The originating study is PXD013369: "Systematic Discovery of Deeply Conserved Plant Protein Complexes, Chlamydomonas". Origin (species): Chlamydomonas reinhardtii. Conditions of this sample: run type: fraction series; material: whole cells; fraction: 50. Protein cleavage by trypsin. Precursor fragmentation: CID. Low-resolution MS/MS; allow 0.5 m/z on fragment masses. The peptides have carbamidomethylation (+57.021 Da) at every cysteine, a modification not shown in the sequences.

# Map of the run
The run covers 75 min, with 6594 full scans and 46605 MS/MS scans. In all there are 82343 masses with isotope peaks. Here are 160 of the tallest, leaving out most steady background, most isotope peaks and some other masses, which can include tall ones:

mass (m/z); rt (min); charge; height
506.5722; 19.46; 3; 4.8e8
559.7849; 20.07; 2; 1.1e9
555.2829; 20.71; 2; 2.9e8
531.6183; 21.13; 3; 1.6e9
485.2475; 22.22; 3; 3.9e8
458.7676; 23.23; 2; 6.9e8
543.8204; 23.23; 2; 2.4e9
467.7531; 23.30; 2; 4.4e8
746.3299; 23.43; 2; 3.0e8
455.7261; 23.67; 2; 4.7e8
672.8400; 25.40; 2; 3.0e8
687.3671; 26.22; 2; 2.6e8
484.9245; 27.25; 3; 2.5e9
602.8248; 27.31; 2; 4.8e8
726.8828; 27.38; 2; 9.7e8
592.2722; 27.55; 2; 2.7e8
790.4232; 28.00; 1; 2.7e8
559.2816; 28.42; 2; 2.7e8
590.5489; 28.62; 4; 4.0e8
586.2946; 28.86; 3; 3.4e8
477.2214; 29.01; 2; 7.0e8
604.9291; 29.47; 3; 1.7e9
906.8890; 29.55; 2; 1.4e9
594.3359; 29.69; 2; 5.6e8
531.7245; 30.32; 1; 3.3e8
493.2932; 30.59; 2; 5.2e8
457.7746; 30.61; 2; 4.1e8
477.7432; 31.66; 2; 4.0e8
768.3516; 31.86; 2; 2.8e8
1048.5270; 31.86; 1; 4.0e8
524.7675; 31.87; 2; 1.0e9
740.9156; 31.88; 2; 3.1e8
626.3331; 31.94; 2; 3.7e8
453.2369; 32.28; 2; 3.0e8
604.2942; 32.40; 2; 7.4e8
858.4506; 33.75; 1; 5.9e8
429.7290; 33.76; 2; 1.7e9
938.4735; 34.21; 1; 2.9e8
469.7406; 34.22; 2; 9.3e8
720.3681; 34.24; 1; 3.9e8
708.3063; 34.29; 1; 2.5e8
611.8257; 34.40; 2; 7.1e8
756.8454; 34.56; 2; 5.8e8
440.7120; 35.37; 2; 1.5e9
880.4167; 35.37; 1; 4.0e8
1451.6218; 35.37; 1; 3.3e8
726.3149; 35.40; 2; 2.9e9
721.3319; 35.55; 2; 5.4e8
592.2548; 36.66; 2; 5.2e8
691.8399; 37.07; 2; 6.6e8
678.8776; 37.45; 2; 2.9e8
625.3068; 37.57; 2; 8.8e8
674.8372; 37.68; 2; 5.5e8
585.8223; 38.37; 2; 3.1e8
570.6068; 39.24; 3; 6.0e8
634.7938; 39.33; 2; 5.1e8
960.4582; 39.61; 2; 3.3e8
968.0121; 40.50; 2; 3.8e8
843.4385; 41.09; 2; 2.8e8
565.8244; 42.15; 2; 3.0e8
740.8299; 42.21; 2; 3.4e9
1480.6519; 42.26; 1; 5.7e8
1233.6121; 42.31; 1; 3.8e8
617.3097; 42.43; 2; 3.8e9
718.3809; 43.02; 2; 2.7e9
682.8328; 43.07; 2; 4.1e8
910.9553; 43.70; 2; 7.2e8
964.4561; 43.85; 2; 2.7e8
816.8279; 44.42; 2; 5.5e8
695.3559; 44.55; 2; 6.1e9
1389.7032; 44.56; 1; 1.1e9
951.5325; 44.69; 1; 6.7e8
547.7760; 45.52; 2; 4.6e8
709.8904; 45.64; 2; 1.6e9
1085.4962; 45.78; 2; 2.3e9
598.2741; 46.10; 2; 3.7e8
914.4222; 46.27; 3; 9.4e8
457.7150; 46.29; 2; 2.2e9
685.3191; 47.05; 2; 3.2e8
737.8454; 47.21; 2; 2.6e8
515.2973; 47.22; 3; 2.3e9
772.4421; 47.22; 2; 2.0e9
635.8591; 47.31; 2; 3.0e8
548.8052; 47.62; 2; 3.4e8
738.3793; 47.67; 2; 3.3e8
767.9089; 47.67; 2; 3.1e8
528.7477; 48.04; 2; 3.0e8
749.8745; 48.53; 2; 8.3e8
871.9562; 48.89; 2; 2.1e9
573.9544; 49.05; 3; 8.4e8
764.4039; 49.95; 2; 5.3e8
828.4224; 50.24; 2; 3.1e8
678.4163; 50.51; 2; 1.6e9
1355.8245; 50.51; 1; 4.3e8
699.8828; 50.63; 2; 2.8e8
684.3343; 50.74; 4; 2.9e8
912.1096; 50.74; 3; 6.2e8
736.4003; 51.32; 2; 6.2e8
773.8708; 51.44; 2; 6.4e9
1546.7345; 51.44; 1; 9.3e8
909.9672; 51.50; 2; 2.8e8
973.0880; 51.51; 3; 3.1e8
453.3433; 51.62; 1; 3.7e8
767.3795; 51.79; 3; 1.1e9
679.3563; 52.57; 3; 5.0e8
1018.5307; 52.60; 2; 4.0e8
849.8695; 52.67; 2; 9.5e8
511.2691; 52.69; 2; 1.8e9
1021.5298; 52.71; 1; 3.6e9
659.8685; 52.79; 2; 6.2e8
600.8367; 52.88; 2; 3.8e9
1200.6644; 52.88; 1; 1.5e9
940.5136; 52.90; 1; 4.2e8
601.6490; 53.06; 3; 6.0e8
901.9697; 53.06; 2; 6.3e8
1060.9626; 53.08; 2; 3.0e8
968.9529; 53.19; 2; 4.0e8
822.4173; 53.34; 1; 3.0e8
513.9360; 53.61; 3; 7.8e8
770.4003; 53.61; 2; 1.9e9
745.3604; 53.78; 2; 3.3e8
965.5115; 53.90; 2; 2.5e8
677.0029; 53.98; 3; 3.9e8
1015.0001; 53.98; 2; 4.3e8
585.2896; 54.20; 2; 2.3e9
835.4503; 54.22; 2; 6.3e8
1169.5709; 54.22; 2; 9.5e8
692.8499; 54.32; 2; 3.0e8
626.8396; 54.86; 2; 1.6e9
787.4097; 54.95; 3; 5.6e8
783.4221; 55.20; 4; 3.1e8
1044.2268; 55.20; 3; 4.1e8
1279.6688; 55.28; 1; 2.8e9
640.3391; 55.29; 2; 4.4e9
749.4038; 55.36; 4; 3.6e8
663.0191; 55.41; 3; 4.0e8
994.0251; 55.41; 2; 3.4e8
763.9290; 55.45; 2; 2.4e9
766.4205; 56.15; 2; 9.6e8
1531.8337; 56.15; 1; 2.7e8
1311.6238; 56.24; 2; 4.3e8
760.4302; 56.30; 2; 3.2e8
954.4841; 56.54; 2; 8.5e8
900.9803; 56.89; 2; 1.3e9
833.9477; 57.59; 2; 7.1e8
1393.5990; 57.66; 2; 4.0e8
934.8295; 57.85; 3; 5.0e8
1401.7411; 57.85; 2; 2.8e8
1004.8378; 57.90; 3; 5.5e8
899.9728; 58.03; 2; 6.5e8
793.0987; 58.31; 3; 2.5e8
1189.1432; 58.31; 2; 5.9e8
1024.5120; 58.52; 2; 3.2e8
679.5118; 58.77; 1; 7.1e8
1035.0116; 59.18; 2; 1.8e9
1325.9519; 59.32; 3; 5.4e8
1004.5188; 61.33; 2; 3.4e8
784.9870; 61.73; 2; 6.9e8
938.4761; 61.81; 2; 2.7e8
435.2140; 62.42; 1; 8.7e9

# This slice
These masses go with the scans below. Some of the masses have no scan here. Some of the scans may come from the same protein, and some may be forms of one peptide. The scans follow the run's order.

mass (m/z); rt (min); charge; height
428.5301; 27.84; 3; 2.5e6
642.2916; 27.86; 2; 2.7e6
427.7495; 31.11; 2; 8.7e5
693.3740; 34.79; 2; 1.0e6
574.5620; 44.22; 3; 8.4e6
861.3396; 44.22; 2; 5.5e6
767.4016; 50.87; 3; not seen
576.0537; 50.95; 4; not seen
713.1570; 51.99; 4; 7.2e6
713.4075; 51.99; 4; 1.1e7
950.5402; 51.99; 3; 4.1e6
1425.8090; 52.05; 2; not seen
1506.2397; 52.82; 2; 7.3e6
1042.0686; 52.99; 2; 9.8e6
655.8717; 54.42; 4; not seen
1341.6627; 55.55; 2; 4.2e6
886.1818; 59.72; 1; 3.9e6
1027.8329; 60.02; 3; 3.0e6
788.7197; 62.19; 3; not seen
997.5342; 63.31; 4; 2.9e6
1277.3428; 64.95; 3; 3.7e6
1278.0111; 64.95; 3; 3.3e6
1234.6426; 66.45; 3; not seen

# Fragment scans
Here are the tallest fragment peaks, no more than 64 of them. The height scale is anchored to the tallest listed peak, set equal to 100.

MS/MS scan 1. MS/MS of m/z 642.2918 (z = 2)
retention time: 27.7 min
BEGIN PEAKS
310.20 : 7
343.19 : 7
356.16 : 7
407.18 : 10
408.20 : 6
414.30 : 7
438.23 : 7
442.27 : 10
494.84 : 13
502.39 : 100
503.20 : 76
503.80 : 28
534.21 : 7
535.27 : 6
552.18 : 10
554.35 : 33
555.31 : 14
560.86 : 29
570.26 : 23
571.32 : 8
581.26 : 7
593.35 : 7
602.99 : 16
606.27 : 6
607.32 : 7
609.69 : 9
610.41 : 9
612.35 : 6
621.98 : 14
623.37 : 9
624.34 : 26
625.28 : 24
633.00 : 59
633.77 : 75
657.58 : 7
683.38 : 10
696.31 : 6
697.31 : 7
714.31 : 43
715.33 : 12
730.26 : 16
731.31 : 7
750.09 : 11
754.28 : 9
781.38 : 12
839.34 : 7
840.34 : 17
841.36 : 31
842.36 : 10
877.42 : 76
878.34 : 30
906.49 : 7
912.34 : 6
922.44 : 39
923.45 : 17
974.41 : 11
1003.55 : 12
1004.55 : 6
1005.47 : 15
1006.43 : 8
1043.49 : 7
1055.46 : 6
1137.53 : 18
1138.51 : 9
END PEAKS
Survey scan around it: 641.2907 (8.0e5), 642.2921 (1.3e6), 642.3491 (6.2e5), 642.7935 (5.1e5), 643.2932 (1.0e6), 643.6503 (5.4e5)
Call: YDKYCPFYK (prob. 0.99)
Source protein: H(+)-transporting two-sector ATPase (CHLRE_10g461050v5, A8I164)
Assignments:
m/z 310.20: y2
m/z 554.35: y4
m/z 714.31: y5
m/z 877.42: y6
m/z 1005.47: y7
m/z 407.18: b3
m/z 570.26: b4
m/z 730.26: b5
m/z 974.41: b7
m/z 1137.53: b8
m/z 696.31: y5-H2O
m/z 697.31: y5-NH3
m/z 633.77: precursor-H2O++
m/z 555.31: y4 13C
m/z 571.32: b4 13C
m/z 715.33: y5 13C
m/z 731.31: b5 13C
m/z 878.34: y6 13C
m/z 1006.43: y7 13C
m/z 1138.51: b8 13C

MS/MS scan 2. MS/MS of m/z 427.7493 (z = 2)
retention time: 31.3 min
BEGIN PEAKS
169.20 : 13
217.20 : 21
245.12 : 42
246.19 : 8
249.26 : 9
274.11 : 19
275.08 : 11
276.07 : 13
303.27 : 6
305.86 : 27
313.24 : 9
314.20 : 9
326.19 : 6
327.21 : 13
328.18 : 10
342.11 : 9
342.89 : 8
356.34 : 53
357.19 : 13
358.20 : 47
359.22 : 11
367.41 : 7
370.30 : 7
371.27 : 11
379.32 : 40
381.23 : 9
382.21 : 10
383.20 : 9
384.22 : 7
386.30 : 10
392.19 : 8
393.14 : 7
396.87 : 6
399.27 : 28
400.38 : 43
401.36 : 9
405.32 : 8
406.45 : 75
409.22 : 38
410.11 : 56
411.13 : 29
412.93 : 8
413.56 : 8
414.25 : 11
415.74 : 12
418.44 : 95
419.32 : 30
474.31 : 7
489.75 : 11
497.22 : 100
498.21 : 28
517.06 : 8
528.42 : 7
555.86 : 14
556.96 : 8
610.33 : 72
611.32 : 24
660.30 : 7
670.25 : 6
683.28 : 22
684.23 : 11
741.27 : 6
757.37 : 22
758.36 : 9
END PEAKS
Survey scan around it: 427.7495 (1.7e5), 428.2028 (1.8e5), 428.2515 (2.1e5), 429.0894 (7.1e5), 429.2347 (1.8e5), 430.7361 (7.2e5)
Call: LMLPPGAR (prob. 0.99)
Source protein: H(+)-transporting two-sector ATPase (CHLRE_10g461050v5, A8I164)
Assignments:
m/z 246.19: y2
m/z 303.27: y3
m/z 400.38: y4
m/z 497.22: y5
m/z 249.26: y5++
m/z 610.33: y6
m/z 305.86: y6++
m/z 741.27: y7
m/z 371.27: y7++
m/z 245.12: b2
m/z 358.20: b3
m/z 217.20: a2
m/z 418.44: precursor-H2O++
m/z 359.22: b3 13C
m/z 401.36: y4 13C
m/z 498.21: y5 13C
m/z 611.32: y6 13C

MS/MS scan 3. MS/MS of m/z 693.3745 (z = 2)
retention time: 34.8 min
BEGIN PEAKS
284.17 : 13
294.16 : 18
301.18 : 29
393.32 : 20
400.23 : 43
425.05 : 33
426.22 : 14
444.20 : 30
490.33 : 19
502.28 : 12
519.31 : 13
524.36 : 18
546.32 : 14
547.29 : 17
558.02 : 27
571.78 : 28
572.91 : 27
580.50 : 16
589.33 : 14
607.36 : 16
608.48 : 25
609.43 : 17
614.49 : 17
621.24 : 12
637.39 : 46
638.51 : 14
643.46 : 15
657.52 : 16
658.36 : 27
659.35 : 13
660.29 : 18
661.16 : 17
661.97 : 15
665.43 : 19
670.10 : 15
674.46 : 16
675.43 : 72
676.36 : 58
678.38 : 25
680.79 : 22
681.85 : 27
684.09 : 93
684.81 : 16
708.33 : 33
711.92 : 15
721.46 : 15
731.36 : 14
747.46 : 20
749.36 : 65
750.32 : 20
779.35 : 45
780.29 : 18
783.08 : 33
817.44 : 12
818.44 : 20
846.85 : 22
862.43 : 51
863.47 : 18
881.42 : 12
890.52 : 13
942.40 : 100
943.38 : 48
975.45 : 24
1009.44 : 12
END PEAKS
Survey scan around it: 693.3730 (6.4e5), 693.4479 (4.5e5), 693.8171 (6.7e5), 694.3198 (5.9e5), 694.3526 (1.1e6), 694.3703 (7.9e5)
Call: APELLLGSTHYGK (prob. 0.90)
Source protein: Protein kinase domain-containing protein (CHLRE_12g538300v5, A0A2K3D5B0)
Assignments:
m/z 749.36: y7
m/z 862.43: y8
m/z 975.45: y9
m/z 524.36: b5
m/z 637.39: b6
m/z 731.36: y7-H2O
m/z 393.32: b4-H2O
m/z 684.09: precursor-H2O++
m/z 638.51: b6 13C
m/z 750.32: y7 13C
m/z 863.47: y8 13C

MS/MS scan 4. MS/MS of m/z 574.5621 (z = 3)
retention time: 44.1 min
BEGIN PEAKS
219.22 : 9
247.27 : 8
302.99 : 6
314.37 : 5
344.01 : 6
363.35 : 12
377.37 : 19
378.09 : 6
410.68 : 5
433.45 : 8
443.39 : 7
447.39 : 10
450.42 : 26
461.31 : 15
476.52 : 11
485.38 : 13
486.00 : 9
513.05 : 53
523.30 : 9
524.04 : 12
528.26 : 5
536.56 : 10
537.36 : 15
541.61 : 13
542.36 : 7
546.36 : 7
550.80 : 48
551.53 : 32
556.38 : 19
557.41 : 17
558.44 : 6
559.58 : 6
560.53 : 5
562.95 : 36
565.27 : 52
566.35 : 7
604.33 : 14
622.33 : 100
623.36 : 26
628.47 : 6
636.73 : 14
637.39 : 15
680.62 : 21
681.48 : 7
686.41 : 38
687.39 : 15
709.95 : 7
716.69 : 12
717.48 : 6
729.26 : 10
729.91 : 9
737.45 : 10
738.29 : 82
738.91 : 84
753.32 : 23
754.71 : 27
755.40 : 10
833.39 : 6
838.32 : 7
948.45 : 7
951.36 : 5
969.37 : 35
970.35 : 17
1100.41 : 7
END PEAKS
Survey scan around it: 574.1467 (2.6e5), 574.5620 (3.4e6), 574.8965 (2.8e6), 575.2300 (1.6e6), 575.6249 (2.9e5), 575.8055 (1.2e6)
Call: DMGYHFSMMGDSTSR (prob. 0.99)
Source protein: H(+)-transporting two-sector ATPase (CHLRE_10g461050v5, A8I164)
Assignments:
m/z 363.35: y3
m/z 565.27: y5
m/z 622.33: y6
m/z 753.32: y7
m/z 377.37: y7++
m/z 628.47: y11++
m/z 709.95: y12++
m/z 738.29: y13++
m/z 536.56: y14+++
m/z 838.32: b7
m/z 969.37: b8
m/z 485.38: b8++
m/z 1100.41: b9
m/z 550.80: b9++
m/z 636.73: b11++
m/z 680.62: b12++
m/z 410.68: b7-H2O++
m/z 951.36: b8-H2O
m/z 604.33: b5 or y6-H2O
m/z 566.35: y5 13C
m/z 623.36: y6 13C
m/z 970.35: b8 13C

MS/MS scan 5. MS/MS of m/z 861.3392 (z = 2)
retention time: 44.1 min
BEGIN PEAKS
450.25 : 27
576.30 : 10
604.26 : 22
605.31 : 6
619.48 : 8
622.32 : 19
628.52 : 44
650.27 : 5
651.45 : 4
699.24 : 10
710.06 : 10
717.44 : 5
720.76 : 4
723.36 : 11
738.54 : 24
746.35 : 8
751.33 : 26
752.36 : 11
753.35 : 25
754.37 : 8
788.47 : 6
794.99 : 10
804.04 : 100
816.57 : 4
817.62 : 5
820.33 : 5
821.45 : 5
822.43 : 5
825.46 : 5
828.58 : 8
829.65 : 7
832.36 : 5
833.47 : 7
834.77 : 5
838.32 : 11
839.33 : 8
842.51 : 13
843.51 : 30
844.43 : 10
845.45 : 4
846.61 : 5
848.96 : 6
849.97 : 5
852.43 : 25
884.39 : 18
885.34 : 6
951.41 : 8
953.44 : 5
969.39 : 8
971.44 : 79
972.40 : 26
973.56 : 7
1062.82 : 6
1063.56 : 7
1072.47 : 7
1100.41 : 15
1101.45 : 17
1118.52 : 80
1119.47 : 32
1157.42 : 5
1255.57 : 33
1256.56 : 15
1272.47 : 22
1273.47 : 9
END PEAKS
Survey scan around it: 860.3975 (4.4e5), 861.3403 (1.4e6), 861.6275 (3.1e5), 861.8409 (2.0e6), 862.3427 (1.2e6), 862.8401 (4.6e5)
The same neutral mass as scan 4, at another charge and at about the same time. Recurring here: that scan's b7, b8, b9, y6, y7, y11++, y12++ and y13++.
Call: DMGYHFSMMGDSTSR (prob. 0.99)
Source protein: H(+)-transporting two-sector ATPase (CHLRE_10g461050v5, A8I164)
Assignments:
m/z 450.25: y4
m/z 622.32: y6
m/z 753.35: y7
m/z 884.39: y8
m/z 971.44: y9
m/z 1118.52: y10
m/z 1255.57: y11
m/z 628.52: y11++
m/z 710.06: y12++
m/z 738.54: y13++
m/z 804.04: y14++
m/z 604.26: b5
m/z 751.33: b6
m/z 838.32: b7
m/z 969.39: b8
m/z 1100.41: b9
m/z 1157.42: b10
m/z 1272.47: b11
m/z 953.44: y9-H2O
m/z 1101.45: y10-NH3
m/z 794.99: y14-H2O++
m/z 820.33: b7-H2O
m/z 951.41: b8-H2O
m/z 576.30: a5
m/z 723.36: a6
m/z 1072.47: a9
m/z 852.43: precursor-H2O++
m/z 752.36: b6 13C
m/z 754.37: y7 13C
m/z 885.34: y8 13C
m/z 972.40: y9 13C
m/z 1119.47: y10 13C
m/z 1256.56: y11 13C
m/z 1273.47: b11 13C

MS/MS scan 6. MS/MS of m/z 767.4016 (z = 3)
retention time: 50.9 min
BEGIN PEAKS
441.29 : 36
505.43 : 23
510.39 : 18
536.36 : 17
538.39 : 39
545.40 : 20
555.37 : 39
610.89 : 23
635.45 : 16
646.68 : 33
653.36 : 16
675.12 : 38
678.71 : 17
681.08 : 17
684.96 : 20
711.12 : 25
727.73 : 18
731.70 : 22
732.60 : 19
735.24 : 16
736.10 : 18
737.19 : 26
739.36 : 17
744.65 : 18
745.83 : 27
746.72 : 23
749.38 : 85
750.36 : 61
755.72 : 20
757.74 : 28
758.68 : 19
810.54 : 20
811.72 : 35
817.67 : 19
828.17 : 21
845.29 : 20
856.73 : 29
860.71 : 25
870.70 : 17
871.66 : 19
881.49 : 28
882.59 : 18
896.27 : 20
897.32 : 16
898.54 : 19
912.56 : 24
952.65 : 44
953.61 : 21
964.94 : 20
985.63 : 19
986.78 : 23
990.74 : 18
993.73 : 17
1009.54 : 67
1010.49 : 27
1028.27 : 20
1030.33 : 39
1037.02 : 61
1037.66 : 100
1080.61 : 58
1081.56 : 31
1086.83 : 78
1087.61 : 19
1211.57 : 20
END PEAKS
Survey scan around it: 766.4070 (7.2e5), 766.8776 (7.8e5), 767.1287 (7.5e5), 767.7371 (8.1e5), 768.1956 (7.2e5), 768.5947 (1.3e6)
Call: KVSGPVVVADHMAGAAMYELVR (prob. 0.99)
Source protein: H(+)-transporting two-sector ATPase (CHLRE_10g461050v5, A8I164)
Assignments:
m/z 810.54: y6
m/z 881.49: y7
m/z 1009.54: y9
m/z 505.43: y9++
m/z 1080.61: y10
m/z 1211.57: y11
m/z 817.67: y15++
m/z 964.94: y18++
m/z 993.73: y19++
m/z 1037.02: y20++
m/z 1086.83: y21++
m/z 610.89: b12++
m/z 646.68: b13++
m/z 811.72: b17++
m/z 536.36: b11-H2O++
m/z 441.29: y7++ or a5
m/z 545.40: b11++ or y15+++
m/z 675.12: y12++ or b14++
m/z 952.65: b10 or y8
m/z 882.59: y7 13C
m/z 1010.49: y9 13C
m/z 1081.56: y10 13C

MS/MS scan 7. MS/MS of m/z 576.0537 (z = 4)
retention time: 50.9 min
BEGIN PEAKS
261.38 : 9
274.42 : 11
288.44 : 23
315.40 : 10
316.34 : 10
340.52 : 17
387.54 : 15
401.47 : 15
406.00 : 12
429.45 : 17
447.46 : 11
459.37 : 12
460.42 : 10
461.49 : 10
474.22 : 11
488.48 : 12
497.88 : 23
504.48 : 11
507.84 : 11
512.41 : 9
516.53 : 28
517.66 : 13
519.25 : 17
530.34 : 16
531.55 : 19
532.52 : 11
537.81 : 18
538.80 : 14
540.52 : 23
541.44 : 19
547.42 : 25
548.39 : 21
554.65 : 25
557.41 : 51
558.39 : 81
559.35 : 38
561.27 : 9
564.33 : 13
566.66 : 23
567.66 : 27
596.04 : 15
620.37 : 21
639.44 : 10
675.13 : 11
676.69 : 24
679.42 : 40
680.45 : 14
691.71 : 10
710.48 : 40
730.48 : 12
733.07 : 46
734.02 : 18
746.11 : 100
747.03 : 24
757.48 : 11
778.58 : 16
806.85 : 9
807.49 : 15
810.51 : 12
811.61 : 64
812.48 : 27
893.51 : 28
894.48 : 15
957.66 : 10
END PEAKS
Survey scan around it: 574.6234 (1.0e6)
Call: KVSGPVVVADHMAGAAMYELVR as its M+1 isotope (prob. 0.99)
Source protein: H(+)-transporting two-sector ATPase (CHLRE_10g461050v5, A8I164)
Assignments:
m/z 679.42: y5
m/z 810.51: y6
m/z 710.48: b15++
m/z 746.11: b16++
m/z 811.61: b17++
m/z 957.66: b19++
m/z 675.13: b14++ or y12++
m/z 680.45: y5 13C

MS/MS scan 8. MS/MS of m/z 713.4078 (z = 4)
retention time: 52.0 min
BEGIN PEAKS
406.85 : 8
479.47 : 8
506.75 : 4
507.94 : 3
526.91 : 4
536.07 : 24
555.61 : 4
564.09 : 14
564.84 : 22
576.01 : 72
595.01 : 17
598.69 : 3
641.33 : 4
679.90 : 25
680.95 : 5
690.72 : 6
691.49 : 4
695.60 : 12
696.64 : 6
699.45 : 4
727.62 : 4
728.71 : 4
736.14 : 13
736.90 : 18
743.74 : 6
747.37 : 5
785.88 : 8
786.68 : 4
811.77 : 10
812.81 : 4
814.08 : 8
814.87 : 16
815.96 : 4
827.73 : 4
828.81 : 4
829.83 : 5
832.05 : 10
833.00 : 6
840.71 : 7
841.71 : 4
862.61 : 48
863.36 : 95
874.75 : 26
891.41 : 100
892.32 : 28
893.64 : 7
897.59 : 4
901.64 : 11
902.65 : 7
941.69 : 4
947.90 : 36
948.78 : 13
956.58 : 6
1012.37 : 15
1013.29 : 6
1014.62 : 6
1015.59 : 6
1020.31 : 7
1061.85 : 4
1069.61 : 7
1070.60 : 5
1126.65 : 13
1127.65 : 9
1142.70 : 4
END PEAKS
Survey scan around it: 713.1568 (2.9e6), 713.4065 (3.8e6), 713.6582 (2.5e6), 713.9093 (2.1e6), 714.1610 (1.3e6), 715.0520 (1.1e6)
Call: TKKPLCVELGPGVLGNIFDGIQRPLK as its M+1 isotope (prob. 0.65); alternatively TKKPLCVELGPGVLGN[+0.9840]IFDGIQRPLK (prob. 0.30)
Deamidation and a 13C precursor both add about 1 Da.
Source protein: H(+)-transporting two-sector ATPase (CHLRE_10g461050v5, A8I164)
Assignments (first sequence):
m/z 641.33: y5
m/z 736.14: y13++
m/z 814.08: y15++
m/z 862.61: y16++
m/z 891.41: y17++
m/z 947.90: y18++
m/z 1012.37: y19++
m/z 1061.85: y20++
m/z 956.58: b8
m/z 1069.61: b9
m/z 1126.65: b10
m/z 564.09: b10++
m/z 1070.60: b9 13C
m/z 1127.65: b10 13C

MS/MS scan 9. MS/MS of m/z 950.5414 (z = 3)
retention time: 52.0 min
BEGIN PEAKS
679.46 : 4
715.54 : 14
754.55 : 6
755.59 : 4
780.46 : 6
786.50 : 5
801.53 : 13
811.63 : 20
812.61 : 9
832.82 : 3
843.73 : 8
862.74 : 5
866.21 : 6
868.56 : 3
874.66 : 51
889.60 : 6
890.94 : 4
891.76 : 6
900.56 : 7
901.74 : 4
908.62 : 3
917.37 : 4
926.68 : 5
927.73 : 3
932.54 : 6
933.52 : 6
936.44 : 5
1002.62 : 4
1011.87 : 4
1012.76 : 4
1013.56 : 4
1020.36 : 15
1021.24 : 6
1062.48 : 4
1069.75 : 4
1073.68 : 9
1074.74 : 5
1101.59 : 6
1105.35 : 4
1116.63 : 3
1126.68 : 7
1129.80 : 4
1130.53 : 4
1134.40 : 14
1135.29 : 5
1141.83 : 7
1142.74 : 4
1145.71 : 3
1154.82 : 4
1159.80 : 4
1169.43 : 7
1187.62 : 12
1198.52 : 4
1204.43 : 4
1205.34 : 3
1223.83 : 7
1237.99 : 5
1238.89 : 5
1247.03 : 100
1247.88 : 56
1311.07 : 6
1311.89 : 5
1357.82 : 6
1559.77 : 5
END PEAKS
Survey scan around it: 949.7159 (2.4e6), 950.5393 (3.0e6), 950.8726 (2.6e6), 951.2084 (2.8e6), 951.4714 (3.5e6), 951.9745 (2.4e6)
Call: TKKPLCVELGPGVLGNIFDGIQRPLK (prob. 0.99)
Source protein: H(+)-transporting two-sector ATPase (CHLRE_10g461050v5, A8I164)
Assignments:
m/z 754.55: y6
m/z 811.63: y7
m/z 926.68: y8
m/z 1073.68: y9
m/z 1357.82: y12
m/z 862.74: y16++
m/z 1141.83: y21++
m/z 1247.03: y23++
m/z 874.66: y24+++
m/z 1069.75: b9
m/z 1126.68: b10
m/z 1223.83: b11
m/z 1020.36: b19++
m/z 1105.35: b21++
m/z 908.62: y8-H2O
m/z 755.59: y6 13C
m/z 812.61: y7 13C
m/z 927.73: y8 13C
m/z 1074.74: y9 13C

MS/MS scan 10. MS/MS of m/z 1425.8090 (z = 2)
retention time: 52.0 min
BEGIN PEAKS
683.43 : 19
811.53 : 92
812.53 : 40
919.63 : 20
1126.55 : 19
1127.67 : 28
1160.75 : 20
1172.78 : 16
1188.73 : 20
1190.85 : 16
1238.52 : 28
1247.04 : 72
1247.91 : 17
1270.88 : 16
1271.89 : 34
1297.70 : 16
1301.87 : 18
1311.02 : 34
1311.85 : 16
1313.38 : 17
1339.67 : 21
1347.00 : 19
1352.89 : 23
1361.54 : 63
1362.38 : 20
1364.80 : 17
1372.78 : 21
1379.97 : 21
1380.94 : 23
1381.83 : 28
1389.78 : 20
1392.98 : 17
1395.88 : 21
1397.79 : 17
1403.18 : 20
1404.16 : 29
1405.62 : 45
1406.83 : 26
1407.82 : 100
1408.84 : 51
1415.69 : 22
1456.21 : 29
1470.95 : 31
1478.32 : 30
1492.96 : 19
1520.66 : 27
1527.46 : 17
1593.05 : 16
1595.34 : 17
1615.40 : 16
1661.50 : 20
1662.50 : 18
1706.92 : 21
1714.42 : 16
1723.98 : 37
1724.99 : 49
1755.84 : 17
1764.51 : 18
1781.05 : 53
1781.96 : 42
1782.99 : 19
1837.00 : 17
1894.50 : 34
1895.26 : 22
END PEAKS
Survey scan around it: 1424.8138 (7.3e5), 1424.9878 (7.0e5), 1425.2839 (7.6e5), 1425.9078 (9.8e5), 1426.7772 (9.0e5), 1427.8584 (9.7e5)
Call: TKKPLCVELGPGVLGNIFDGIQRPLK as its M+1 isotope (prob. 0.90)
Source protein: H(+)-transporting two-sector ATPase (CHLRE_10g461050v5, A8I164)
Assignments:
m/z 811.53: y7
m/z 1470.95: y13
m/z 1723.98: y16
m/z 1781.05: y17
m/z 1311.02: y24++
m/z 1126.55: b10
m/z 1492.96: b14
m/z 1247.04: y23++ or b23++
m/z 812.53: y7 13C
m/z 1724.99: y16 13C
m/z 1781.96: y17 13C

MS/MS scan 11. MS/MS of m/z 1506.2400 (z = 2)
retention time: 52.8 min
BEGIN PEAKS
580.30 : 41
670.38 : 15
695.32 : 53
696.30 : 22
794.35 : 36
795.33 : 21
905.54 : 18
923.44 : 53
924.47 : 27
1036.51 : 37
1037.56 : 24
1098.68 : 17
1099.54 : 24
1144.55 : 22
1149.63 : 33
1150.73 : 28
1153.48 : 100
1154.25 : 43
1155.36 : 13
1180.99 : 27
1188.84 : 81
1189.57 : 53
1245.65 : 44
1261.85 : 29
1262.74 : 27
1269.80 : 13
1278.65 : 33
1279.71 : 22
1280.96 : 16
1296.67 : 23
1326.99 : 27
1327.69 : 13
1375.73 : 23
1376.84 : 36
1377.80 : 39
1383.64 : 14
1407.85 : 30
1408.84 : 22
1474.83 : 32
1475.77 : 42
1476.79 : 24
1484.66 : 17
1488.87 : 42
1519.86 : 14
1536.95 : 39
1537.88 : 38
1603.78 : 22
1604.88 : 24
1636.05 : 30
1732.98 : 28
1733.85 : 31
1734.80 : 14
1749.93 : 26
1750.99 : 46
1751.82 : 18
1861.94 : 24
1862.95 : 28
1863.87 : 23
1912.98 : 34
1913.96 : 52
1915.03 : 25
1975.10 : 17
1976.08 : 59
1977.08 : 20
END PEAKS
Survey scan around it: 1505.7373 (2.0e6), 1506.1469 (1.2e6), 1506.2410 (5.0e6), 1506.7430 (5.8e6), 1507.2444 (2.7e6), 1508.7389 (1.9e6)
Call: GTVTYIAPTGHYN[+0.9840]VEEEIIEVDFQGTK (prob. 0.60); alternatively GTVTYIAPTGHYNVEEEIIEVDFQGTK as its M+1 isotope (prob. 0.30)
Deamidation and a 13C precursor both add about 1 Da.
Source protein: H(+)-transporting two-sector ATPase (CHLRE_10g461050v5, A8I164)
Assignments (first sequence):
m/z 580.30: y5
m/z 695.32: y6
m/z 794.35: y7
m/z 923.44: y8
m/z 1036.51: y9
m/z 1149.63: y10
m/z 1278.65: y11
m/z 1407.85: y12
m/z 1536.95: y13
m/z 1636.05: y14
m/z 1750.99: y15
m/z 1913.96: y16
m/z 1153.48: y20++
m/z 1245.65: y22++
m/z 1377.80: y24++
m/z 1098.68: b11
m/z 1261.85: b12
m/z 1376.84: b13
m/z 1475.77: b14
m/z 1604.88: b15
m/z 1976.08: b18
m/z 905.54: y8-H2O
m/z 696.30: y6 13C
m/z 795.33: y7 13C
m/z 924.47: y8 13C
m/z 1037.56: y9 13C
m/z 1150.73: y10 13C
m/z 1262.74: b12 13C
m/z 1279.71: y11 13C
m/z 1408.84: y12 13C
m/z 1476.79: b14 13C
m/z 1537.88: y13 13C
m/z 1751.82: y15 13C
m/z 1915.03: y16 13C
m/z 1977.08: b18 13C

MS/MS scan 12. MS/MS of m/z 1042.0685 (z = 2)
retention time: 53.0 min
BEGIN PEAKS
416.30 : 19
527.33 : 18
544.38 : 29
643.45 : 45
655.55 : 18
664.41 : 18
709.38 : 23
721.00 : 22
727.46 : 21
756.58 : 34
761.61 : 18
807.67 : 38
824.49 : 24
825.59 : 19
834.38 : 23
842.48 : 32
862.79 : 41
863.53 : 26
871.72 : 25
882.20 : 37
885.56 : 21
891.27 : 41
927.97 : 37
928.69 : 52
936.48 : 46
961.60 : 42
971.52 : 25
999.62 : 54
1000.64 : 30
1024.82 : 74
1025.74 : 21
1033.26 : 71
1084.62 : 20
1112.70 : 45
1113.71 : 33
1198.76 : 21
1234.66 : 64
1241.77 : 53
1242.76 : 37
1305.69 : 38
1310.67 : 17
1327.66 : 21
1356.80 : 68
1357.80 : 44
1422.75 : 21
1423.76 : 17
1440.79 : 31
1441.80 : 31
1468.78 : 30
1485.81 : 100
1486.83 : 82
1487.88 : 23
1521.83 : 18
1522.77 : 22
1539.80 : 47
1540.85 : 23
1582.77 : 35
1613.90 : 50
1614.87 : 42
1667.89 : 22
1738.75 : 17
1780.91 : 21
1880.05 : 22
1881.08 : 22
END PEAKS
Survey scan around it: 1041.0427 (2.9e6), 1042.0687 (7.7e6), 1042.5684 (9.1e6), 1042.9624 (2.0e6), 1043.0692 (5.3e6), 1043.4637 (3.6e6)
Call: EVLQKEDELNEIVQLVGK (prob. 0.99)
Source protein: H(+)-transporting two-sector ATPase (CHLRE_10g461050v5, A8I164)
Assignments:
m/z 416.30: y4
m/z 544.38: y5
m/z 643.45: y6
m/z 756.58: y7
m/z 885.56: y8
m/z 999.62: y9
m/z 1112.70: y10
m/z 1241.77: y11
m/z 1356.80: y12
m/z 1485.81: y13
m/z 1613.90: y14
m/z 807.67: y14++
m/z 871.72: y15++
m/z 927.97: y16++
m/z 727.46: b6
m/z 842.48: b7
m/z 971.52: b8
m/z 1084.62: b9
m/z 1198.76: b10
m/z 1327.66: b11
m/z 664.41: b11++
m/z 1440.79: b12
m/z 721.00: b12++
m/z 1539.80: b13
m/z 1667.89: b14
m/z 834.38: b14++
m/z 1780.91: b15
m/z 1880.05: b16
m/z 527.33: y5-NH3
m/z 709.38: b6-H2O
m/z 824.49: b7-H2O
m/z 1310.67: b11-NH3
m/z 1422.75: b12-H2O
m/z 1521.83: b13-H2O
m/z 1522.77: b13-NH3
m/z 1033.26: precursor-H2O++
m/z 1000.64: y9 13C
m/z 1113.71: y10 13C
m/z 1242.76: y11 13C
m/z 1357.80: y12 13C
m/z 1441.80: b12 13C
m/z 1486.83: y13 13C
m/z 1540.85: b13 13C
m/z 1614.87: y14 13C
m/z 1881.08: b16 13C

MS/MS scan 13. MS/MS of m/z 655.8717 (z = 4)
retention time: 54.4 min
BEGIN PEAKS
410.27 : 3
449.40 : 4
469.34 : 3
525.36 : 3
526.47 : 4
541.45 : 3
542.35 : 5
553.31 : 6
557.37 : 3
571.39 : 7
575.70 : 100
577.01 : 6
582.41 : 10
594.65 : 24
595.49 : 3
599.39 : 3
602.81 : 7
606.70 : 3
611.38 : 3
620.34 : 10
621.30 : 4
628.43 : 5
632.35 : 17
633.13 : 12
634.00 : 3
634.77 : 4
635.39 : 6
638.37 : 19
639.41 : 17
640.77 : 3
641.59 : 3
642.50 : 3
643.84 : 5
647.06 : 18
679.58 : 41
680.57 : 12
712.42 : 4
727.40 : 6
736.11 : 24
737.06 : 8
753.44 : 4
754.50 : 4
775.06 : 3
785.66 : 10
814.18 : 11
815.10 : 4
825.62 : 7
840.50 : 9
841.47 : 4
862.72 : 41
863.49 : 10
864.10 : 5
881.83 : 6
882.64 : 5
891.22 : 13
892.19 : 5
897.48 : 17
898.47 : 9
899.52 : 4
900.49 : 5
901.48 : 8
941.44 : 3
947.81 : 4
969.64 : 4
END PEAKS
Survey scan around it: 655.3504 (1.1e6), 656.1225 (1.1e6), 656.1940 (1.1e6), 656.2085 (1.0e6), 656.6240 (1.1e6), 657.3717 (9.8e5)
Relative to scan 9, this peptide measures about 229.14 Da lighter. Recurring here: scan 9's y6 and y16++. Shifted by that mass: scan 9's b9 to 840.50 (b7 here), b10 to 897.48 (b8 here).
Call: KPLCVELGPGVLGNIFDGIQRPLK (prob. 0.90)
Source protein: H(+)-transporting two-sector ATPase (CHLRE_10g461050v5, A8I164)
Assignments:
m/z 754.50: y6
m/z 679.58: y12++
m/z 736.11: y13++
m/z 785.66: y14++
m/z 814.18: y15++
m/z 862.72: y16++
m/z 891.22: y17++
m/z 594.65: y17+++
m/z 727.40: b6
m/z 840.50: b7
m/z 897.48: b8
m/z 575.70: y16+++ or b11++
m/z 632.35: b12++ or y18+++
m/z 841.47: b7 13C
m/z 898.47: b8 13C

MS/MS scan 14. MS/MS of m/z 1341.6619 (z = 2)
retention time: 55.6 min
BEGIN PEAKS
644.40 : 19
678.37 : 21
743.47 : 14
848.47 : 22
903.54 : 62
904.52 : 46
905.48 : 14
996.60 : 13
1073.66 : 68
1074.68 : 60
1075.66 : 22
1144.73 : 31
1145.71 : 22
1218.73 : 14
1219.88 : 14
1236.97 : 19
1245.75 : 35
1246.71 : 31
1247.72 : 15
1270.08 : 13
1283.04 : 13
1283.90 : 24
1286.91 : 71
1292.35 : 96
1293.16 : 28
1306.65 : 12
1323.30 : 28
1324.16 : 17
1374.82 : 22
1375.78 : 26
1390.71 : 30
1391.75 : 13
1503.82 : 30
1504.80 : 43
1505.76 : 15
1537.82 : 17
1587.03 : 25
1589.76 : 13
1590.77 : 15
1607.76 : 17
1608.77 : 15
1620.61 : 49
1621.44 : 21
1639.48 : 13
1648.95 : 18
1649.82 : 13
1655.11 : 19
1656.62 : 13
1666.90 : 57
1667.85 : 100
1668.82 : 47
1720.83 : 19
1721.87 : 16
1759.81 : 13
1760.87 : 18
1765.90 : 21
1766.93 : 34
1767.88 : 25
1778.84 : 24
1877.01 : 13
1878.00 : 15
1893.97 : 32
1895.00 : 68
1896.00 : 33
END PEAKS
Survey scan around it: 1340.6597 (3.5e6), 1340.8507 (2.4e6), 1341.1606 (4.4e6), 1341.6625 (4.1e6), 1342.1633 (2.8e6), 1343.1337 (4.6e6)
Call: LEGDSATIQVYEETAGLCVGDVVVR as its M+2 isotope (prob. 0.99)
Source protein: H(+)-transporting two-sector ATPase (CHLRE_10g461050v5, A8I164)
Assignments:
m/z 644.40: y6
m/z 743.47: y7
m/z 903.54: y8
m/z 1073.66: y10
m/z 1144.73: y11
m/z 1245.75: y12
m/z 1374.82: y13
m/z 1503.82: y14
m/z 1666.90: y15
m/z 1765.90: y16
m/z 1893.97: y17
m/z 1306.65: b12
m/z 1607.76: b15
m/z 1877.01: y17-NH3
m/z 996.60: b10-H2O
m/z 1589.76: b15-H2O
m/z 1590.77: b15-NH3
m/z 1760.87: b17-NH3
m/z 1145.71: y11 13C
m/z 1246.71: y12 13C
m/z 1608.77: b15 13C
m/z 1878.00: y17-NH3 13C

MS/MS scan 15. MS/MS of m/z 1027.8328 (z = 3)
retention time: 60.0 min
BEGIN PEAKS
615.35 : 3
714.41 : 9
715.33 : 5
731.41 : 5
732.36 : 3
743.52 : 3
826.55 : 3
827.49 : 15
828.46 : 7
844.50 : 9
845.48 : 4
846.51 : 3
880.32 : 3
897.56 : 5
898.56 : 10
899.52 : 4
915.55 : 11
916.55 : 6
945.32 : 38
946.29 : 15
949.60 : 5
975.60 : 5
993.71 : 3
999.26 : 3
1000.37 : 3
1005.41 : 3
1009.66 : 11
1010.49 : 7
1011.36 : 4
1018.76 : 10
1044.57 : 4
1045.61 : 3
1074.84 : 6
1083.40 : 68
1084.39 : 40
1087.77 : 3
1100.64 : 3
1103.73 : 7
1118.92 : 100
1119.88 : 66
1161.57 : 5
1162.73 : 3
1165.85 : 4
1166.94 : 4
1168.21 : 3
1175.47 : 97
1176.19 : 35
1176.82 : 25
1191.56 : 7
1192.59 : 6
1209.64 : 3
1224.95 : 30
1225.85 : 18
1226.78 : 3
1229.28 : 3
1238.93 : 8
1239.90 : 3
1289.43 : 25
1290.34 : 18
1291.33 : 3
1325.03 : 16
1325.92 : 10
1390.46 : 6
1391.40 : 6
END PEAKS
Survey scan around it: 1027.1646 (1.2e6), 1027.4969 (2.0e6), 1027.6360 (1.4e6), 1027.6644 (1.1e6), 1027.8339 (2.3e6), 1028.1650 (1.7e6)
Call: GNEMAEVLAEFPALTMTLPDGREESIMK as its M+2 isotope (prob. 0.90)
Source protein: H(+)-transporting two-sector ATPase (CHLRE_10g461050v5, A8I164)
Assignments:
m/z 949.60: y8
m/z 1161.57: y10
m/z 945.32: y17++
m/z 1018.76: y18++
m/z 1083.40: y19++
m/z 1118.92: y20++
m/z 1175.47: y21++
m/z 1224.95: y22++
m/z 1289.43: y23++
m/z 1325.03: y24++
m/z 1390.46: y25++
m/z 731.41: b7
m/z 844.50: b8
m/z 915.55: b9
m/z 1044.57: b10
m/z 1191.56: b11
m/z 1009.66: y18-H2O++
m/z 714.41: b7-NH3
m/z 826.55: b8-H2O
m/z 827.49: b8-NH3
m/z 897.56: b9-H2O
m/z 898.56: b9-NH3
m/z 715.33: b7-NH3 13C
m/z 732.36: b7 13C
m/z 828.46: b8-NH3 13C
m/z 845.48: b8 13C
m/z 899.52: b9-NH3 13C
m/z 916.55: b9 13C
m/z 1162.73: y10 13C
m/z 1192.59: b11 13C

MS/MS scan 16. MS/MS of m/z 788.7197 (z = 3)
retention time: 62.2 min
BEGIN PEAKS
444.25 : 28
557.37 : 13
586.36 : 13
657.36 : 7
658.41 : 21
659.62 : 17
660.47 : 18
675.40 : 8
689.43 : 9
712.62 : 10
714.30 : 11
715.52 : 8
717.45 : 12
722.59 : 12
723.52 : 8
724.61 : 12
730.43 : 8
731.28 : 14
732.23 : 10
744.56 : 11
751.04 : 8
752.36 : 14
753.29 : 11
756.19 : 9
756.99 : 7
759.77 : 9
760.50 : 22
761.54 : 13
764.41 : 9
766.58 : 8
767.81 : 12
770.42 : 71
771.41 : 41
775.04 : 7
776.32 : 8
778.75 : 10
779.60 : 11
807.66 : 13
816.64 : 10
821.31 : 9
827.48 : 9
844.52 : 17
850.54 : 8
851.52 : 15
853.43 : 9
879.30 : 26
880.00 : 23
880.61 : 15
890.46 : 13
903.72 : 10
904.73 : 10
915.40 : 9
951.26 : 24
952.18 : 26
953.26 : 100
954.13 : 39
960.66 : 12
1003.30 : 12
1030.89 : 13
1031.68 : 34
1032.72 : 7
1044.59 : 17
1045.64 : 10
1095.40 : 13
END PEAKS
Call: GNEMAEVLAEFPALTMTLPDGR as its M+2 isotope (prob. 0.98)
Source protein: H(+)-transporting two-sector ATPase (CHLRE_10g461050v5, A8I164)
Assignments:
m/z 444.25: y4
m/z 557.37: y5
m/z 658.41: y6
m/z 890.46: y8
m/z 586.36: y11++
m/z 724.61: y13++
m/z 816.64: y15++
m/z 1031.68: y19++
m/z 731.28: b7
m/z 844.52: b8
m/z 915.40: b9
m/z 1044.59: b10
m/z 903.72: b17++
m/z 751.04: y14-H2O++
m/z 714.30: b7-NH3
m/z 1045.64: b10 13C

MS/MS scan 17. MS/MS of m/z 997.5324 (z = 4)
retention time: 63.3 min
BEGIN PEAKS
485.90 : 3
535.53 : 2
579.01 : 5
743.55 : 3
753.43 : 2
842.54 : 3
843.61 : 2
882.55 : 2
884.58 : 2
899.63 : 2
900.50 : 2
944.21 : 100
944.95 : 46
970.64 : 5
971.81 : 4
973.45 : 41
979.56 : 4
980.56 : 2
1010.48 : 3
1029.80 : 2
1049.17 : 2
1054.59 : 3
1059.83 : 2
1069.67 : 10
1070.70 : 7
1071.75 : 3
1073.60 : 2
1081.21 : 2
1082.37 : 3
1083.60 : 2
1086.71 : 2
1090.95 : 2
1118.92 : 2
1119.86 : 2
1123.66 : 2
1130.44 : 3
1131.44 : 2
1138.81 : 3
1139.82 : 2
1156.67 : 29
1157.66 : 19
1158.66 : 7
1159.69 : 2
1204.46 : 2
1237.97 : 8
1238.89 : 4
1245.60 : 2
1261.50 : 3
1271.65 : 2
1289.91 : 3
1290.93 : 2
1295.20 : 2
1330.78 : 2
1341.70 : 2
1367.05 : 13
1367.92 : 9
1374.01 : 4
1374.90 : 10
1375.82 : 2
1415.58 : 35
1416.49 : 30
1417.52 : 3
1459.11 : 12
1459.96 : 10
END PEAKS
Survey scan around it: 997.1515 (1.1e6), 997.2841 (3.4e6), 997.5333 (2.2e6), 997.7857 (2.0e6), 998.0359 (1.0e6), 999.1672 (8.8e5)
Call: REGSVTIVGAVSPPGGDFSDPVTAATLAIVQVFWGLDKK as its M+2 isotope (prob. 0.85); alternatively REGSVTIVGAVSPPGGDFSDPVTAATLAIVQ[+0.9840]VFWGLDKK as its M+1 isotope (prob. 0.05)
Deamidation and a 13C precursor both add about 1 Da.
Source protein: H(+)-transporting two-sector ATPase (CHLRE_10g461050v5, A8I164)
Assignments (first sequence):
m/z 1086.71: y20++
m/z 1130.44: y21++
m/z 1261.50: y23++
m/z 1289.91: y24++
m/z 1367.05: y26++
m/z 1415.58: y27++
m/z 944.21: y27+++
m/z 1459.11: y28++
m/z 743.55: b7
m/z 842.54: b8
m/z 899.63: b9
m/z 970.64: b10
m/z 1069.67: b11
m/z 1156.67: b12
m/z 882.55: b9-NH3
m/z 1374.90: b29-H2O++
m/z 843.61: b8 13C
m/z 1070.70: b11 13C
m/z 1157.66: b12 13C

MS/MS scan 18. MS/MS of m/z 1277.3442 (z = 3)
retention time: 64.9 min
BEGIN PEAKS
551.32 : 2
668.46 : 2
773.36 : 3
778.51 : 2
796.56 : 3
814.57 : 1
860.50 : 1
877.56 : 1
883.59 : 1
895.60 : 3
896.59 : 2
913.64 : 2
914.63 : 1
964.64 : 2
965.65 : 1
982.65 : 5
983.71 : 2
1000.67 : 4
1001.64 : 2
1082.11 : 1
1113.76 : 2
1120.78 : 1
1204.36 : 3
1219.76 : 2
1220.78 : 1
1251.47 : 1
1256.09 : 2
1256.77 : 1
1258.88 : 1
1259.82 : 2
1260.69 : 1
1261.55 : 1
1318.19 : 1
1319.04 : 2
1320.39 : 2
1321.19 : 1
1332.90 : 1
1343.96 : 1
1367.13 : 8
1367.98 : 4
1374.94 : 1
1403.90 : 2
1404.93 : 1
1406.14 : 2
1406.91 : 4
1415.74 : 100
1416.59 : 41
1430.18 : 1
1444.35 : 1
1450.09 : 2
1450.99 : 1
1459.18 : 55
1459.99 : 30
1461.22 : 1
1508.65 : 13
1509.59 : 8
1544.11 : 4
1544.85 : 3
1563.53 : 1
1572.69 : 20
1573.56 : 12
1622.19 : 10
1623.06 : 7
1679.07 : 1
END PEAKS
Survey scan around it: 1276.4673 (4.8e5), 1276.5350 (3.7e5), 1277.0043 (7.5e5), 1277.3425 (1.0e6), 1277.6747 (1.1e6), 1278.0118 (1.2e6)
Call: EGSVTIVGAVSPPGGDFSDPVTAATLAIVQVFWGLDKK as its M+1 isotope (prob. 0.60); alternatively EGSVTIVGAVSPPGGDFSDPVTAATLAIVQ[+0.9840]VFWGLDKK (prob. 0.30)
Deamidation and a 13C precursor both add about 1 Da.
Source protein: H(+)-transporting two-sector ATPase (CHLRE_10g461050v5, A8I164)
Assignments (first sequence):
m/z 1219.76: y10
m/z 1367.13: y26++
m/z 1415.74: y27++
m/z 1459.18: y28++
m/z 1508.65: y29++
m/z 1544.11: y30++
m/z 1572.69: y31++
m/z 1622.19: y32++
m/z 1000.67: b11
m/z 796.56: b9-H2O
m/z 895.60: b10-H2O
m/z 982.65: b11-H2O
m/z 896.59: b10-H2O 13C
m/z 983.71: b11-H2O 13C
m/z 1001.64: b11 13C
m/z 1220.78: y10 13C

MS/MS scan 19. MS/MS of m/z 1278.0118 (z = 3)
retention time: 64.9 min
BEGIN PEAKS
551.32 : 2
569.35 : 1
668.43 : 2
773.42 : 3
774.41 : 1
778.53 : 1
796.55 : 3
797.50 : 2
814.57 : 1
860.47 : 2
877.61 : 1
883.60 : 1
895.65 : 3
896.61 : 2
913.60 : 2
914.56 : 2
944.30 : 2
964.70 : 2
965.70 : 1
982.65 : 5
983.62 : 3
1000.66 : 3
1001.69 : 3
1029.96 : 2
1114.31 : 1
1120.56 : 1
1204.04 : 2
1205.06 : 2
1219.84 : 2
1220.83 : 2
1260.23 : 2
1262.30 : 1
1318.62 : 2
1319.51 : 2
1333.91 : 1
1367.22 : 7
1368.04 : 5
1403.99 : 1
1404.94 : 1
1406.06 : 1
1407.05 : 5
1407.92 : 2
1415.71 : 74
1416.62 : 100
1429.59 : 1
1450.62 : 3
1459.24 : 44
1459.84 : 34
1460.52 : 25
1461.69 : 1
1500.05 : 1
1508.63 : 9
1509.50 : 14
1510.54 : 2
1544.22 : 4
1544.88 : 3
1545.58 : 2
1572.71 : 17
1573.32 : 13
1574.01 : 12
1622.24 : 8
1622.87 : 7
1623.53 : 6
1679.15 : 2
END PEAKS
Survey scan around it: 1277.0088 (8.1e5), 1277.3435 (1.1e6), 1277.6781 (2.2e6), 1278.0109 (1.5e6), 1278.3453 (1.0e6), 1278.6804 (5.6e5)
Call: EGSVTIVGAVSPPGGDFSDPVTAATLAIVQ[+0.9840]VFWGLDKK as its M+2 isotope (prob. 0.85)
Source protein: H(+)-transporting two-sector ATPase (CHLRE_10g461050v5, A8I164)
Assignments:
m/z 1204.04: y22++
m/z 1318.62: y25++
m/z 1367.22: y26++
m/z 1415.71: y27++
m/z 1459.24: y28++
m/z 1508.63: y29++
m/z 1544.22: y30++
m/z 1572.71: y31++
m/z 1622.24: y32++
m/z 1000.66: b11
m/z 796.55: b9-H2O
m/z 982.65: b11-H2O
m/z 1460.52: b31-H2O++
m/z 797.50: b9-H2O 13C
m/z 983.62: b11-H2O 13C

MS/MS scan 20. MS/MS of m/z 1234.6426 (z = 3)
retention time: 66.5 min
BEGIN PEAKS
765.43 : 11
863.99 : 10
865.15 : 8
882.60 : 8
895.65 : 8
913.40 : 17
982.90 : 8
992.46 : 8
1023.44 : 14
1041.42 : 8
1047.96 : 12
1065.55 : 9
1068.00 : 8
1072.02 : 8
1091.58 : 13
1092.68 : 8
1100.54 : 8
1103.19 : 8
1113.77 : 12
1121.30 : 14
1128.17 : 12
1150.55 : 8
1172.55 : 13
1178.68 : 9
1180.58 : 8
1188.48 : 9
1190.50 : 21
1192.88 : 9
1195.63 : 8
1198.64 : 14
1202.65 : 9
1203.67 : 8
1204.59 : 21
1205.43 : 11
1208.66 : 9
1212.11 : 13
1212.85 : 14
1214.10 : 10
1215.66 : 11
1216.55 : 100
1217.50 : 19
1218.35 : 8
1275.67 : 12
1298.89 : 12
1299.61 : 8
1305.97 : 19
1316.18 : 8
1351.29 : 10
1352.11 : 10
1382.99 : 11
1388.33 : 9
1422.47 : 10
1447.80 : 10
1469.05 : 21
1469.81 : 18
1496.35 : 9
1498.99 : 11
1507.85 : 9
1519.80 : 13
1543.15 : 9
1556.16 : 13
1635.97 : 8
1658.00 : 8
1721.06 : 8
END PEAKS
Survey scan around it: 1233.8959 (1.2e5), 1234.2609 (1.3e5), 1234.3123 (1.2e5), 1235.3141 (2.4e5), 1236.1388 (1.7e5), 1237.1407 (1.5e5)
Call: EGSVTIVGAVSPPGGDFSDPVTAATLAIVQVFWGLDK as its M+1 isotope (prob. 0.90)
Source protein: H(+)-transporting two-sector ATPase (CHLRE_10g461050v5, A8I164)
Assignments:
m/z 765.43: y6
m/z 992.46: y8
m/z 1091.58: y9
m/z 1204.59: y10
m/z 1275.67: y11
m/z 1351.29: y26++
m/z 913.40: b10
m/z 1214.10: b26++
m/z 1305.97: b28++
m/z 1469.05: b31++
m/z 1216.55: y23-H2O++
m/z 1092.68: y9 13C
m/z 1205.43: y10 13C

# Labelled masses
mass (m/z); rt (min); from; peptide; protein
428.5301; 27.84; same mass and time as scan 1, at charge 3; YDKYCPFYK; H(+)-transporting two-sector ATPase (A8I164)
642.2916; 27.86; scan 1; YDKYCPFYK; H(+)-transporting two-sector ATPase (A8I164)
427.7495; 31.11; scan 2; LMLPPGAR; H(+)-transporting two-sector ATPase (A8I164)
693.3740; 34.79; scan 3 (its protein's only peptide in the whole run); APELLLGSTHYGK; Protein kinase domain-containing protein (A0A2K3D5B0) (rests on one peptide)
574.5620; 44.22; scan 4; DMGYHFSMMGDSTSR; H(+)-transporting two-sector ATPase (A8I164)
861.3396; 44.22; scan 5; DMGYHFSMMGDSTSR; H(+)-transporting two-sector ATPase (A8I164)
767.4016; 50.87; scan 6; KVSGPVVVADHMAGAAMYELVR; H(+)-transporting two-sector ATPase (A8I164)
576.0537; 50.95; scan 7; KVSGPVVVADHMAGAAMYELVR as its M+1 isotope; H(+)-transporting two-sector ATPase (A8I164)
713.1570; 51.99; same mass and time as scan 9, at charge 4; TKKPLCVELGPGVLGNIFDGIQRPLK; H(+)-transporting two-sector ATPase (A8I164)
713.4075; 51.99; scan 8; TKKPLCVELGPGVLGNIFDGIQRPLK as its M+1 isotope (uncertain); H(+)-transporting two-sector ATPase (A8I164)
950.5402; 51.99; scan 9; TKKPLCVELGPGVLGNIFDGIQRPLK; H(+)-transporting two-sector ATPase (A8I164)
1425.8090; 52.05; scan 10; TKKPLCVELGPGVLGNIFDGIQRPLK as its M+1 isotope; H(+)-transporting two-sector ATPase (A8I164)
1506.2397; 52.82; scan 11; GTVTYIAPTGHYN[+0.9840]VEEEIIEVDFQGTK (uncertain); H(+)-transporting two-sector ATPase (A8I164)
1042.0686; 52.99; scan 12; EVLQKEDELNEIVQLVGK; H(+)-transporting two-sector ATPase (A8I164)
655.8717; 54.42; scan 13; KPLCVELGPGVLGNIFDGIQRPLK; H(+)-transporting two-sector ATPase (A8I164)
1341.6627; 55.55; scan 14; LEGDSATIQVYEETAGLCVGDVVVR as its M+2 isotope; H(+)-transporting two-sector ATPase (A8I164)
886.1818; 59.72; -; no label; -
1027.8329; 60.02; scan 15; GNEMAEVLAEFPALTMTLPDGREESIMK as its M+2 isotope; H(+)-transporting two-sector ATPase (A8I164)
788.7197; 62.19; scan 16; GNEMAEVLAEFPALTMTLPDGR as its M+2 isotope; H(+)-transporting two-sector ATPase (A8I164)
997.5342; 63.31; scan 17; REGSVTIVGAVSPPGGDFSDPVTAATLAIVQVFWGLDKK as its M+2 isotope; H(+)-transporting two-sector ATPase (A8I164)
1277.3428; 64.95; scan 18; EGSVTIVGAVSPPGGDFSDPVTAATLAIVQVFWGLDKK as its M+1 isotope (uncertain); H(+)-transporting two-sector ATPase (A8I164)
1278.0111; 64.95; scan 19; EGSVTIVGAVSPPGGDFSDPVTAATLAIVQ[+0.9840]VFWGLDKK as its M+2 isotope; H(+)-transporting two-sector ATPase (A8I164)
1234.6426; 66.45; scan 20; EGSVTIVGAVSPPGGDFSDPVTAATLAIVQVFWGLDK as its M+1 isotope; H(+)-transporting two-sector ATPase (A8I164)

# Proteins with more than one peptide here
- Scans 1, 2, 4, 5, 6, 7, 8, 9, 10, 11, 12, 13, 14, 15, 16, 17, 18, 19 and 20: 14 peptides of H(+)-transporting two-sector ATPase (CHLRE_10g461050v5, A8I164). These scans cover residues 17-38, 51-101, 159-193, 274-301, 333-347, 394-432, 475-492 and 522-530 of its 616 residues.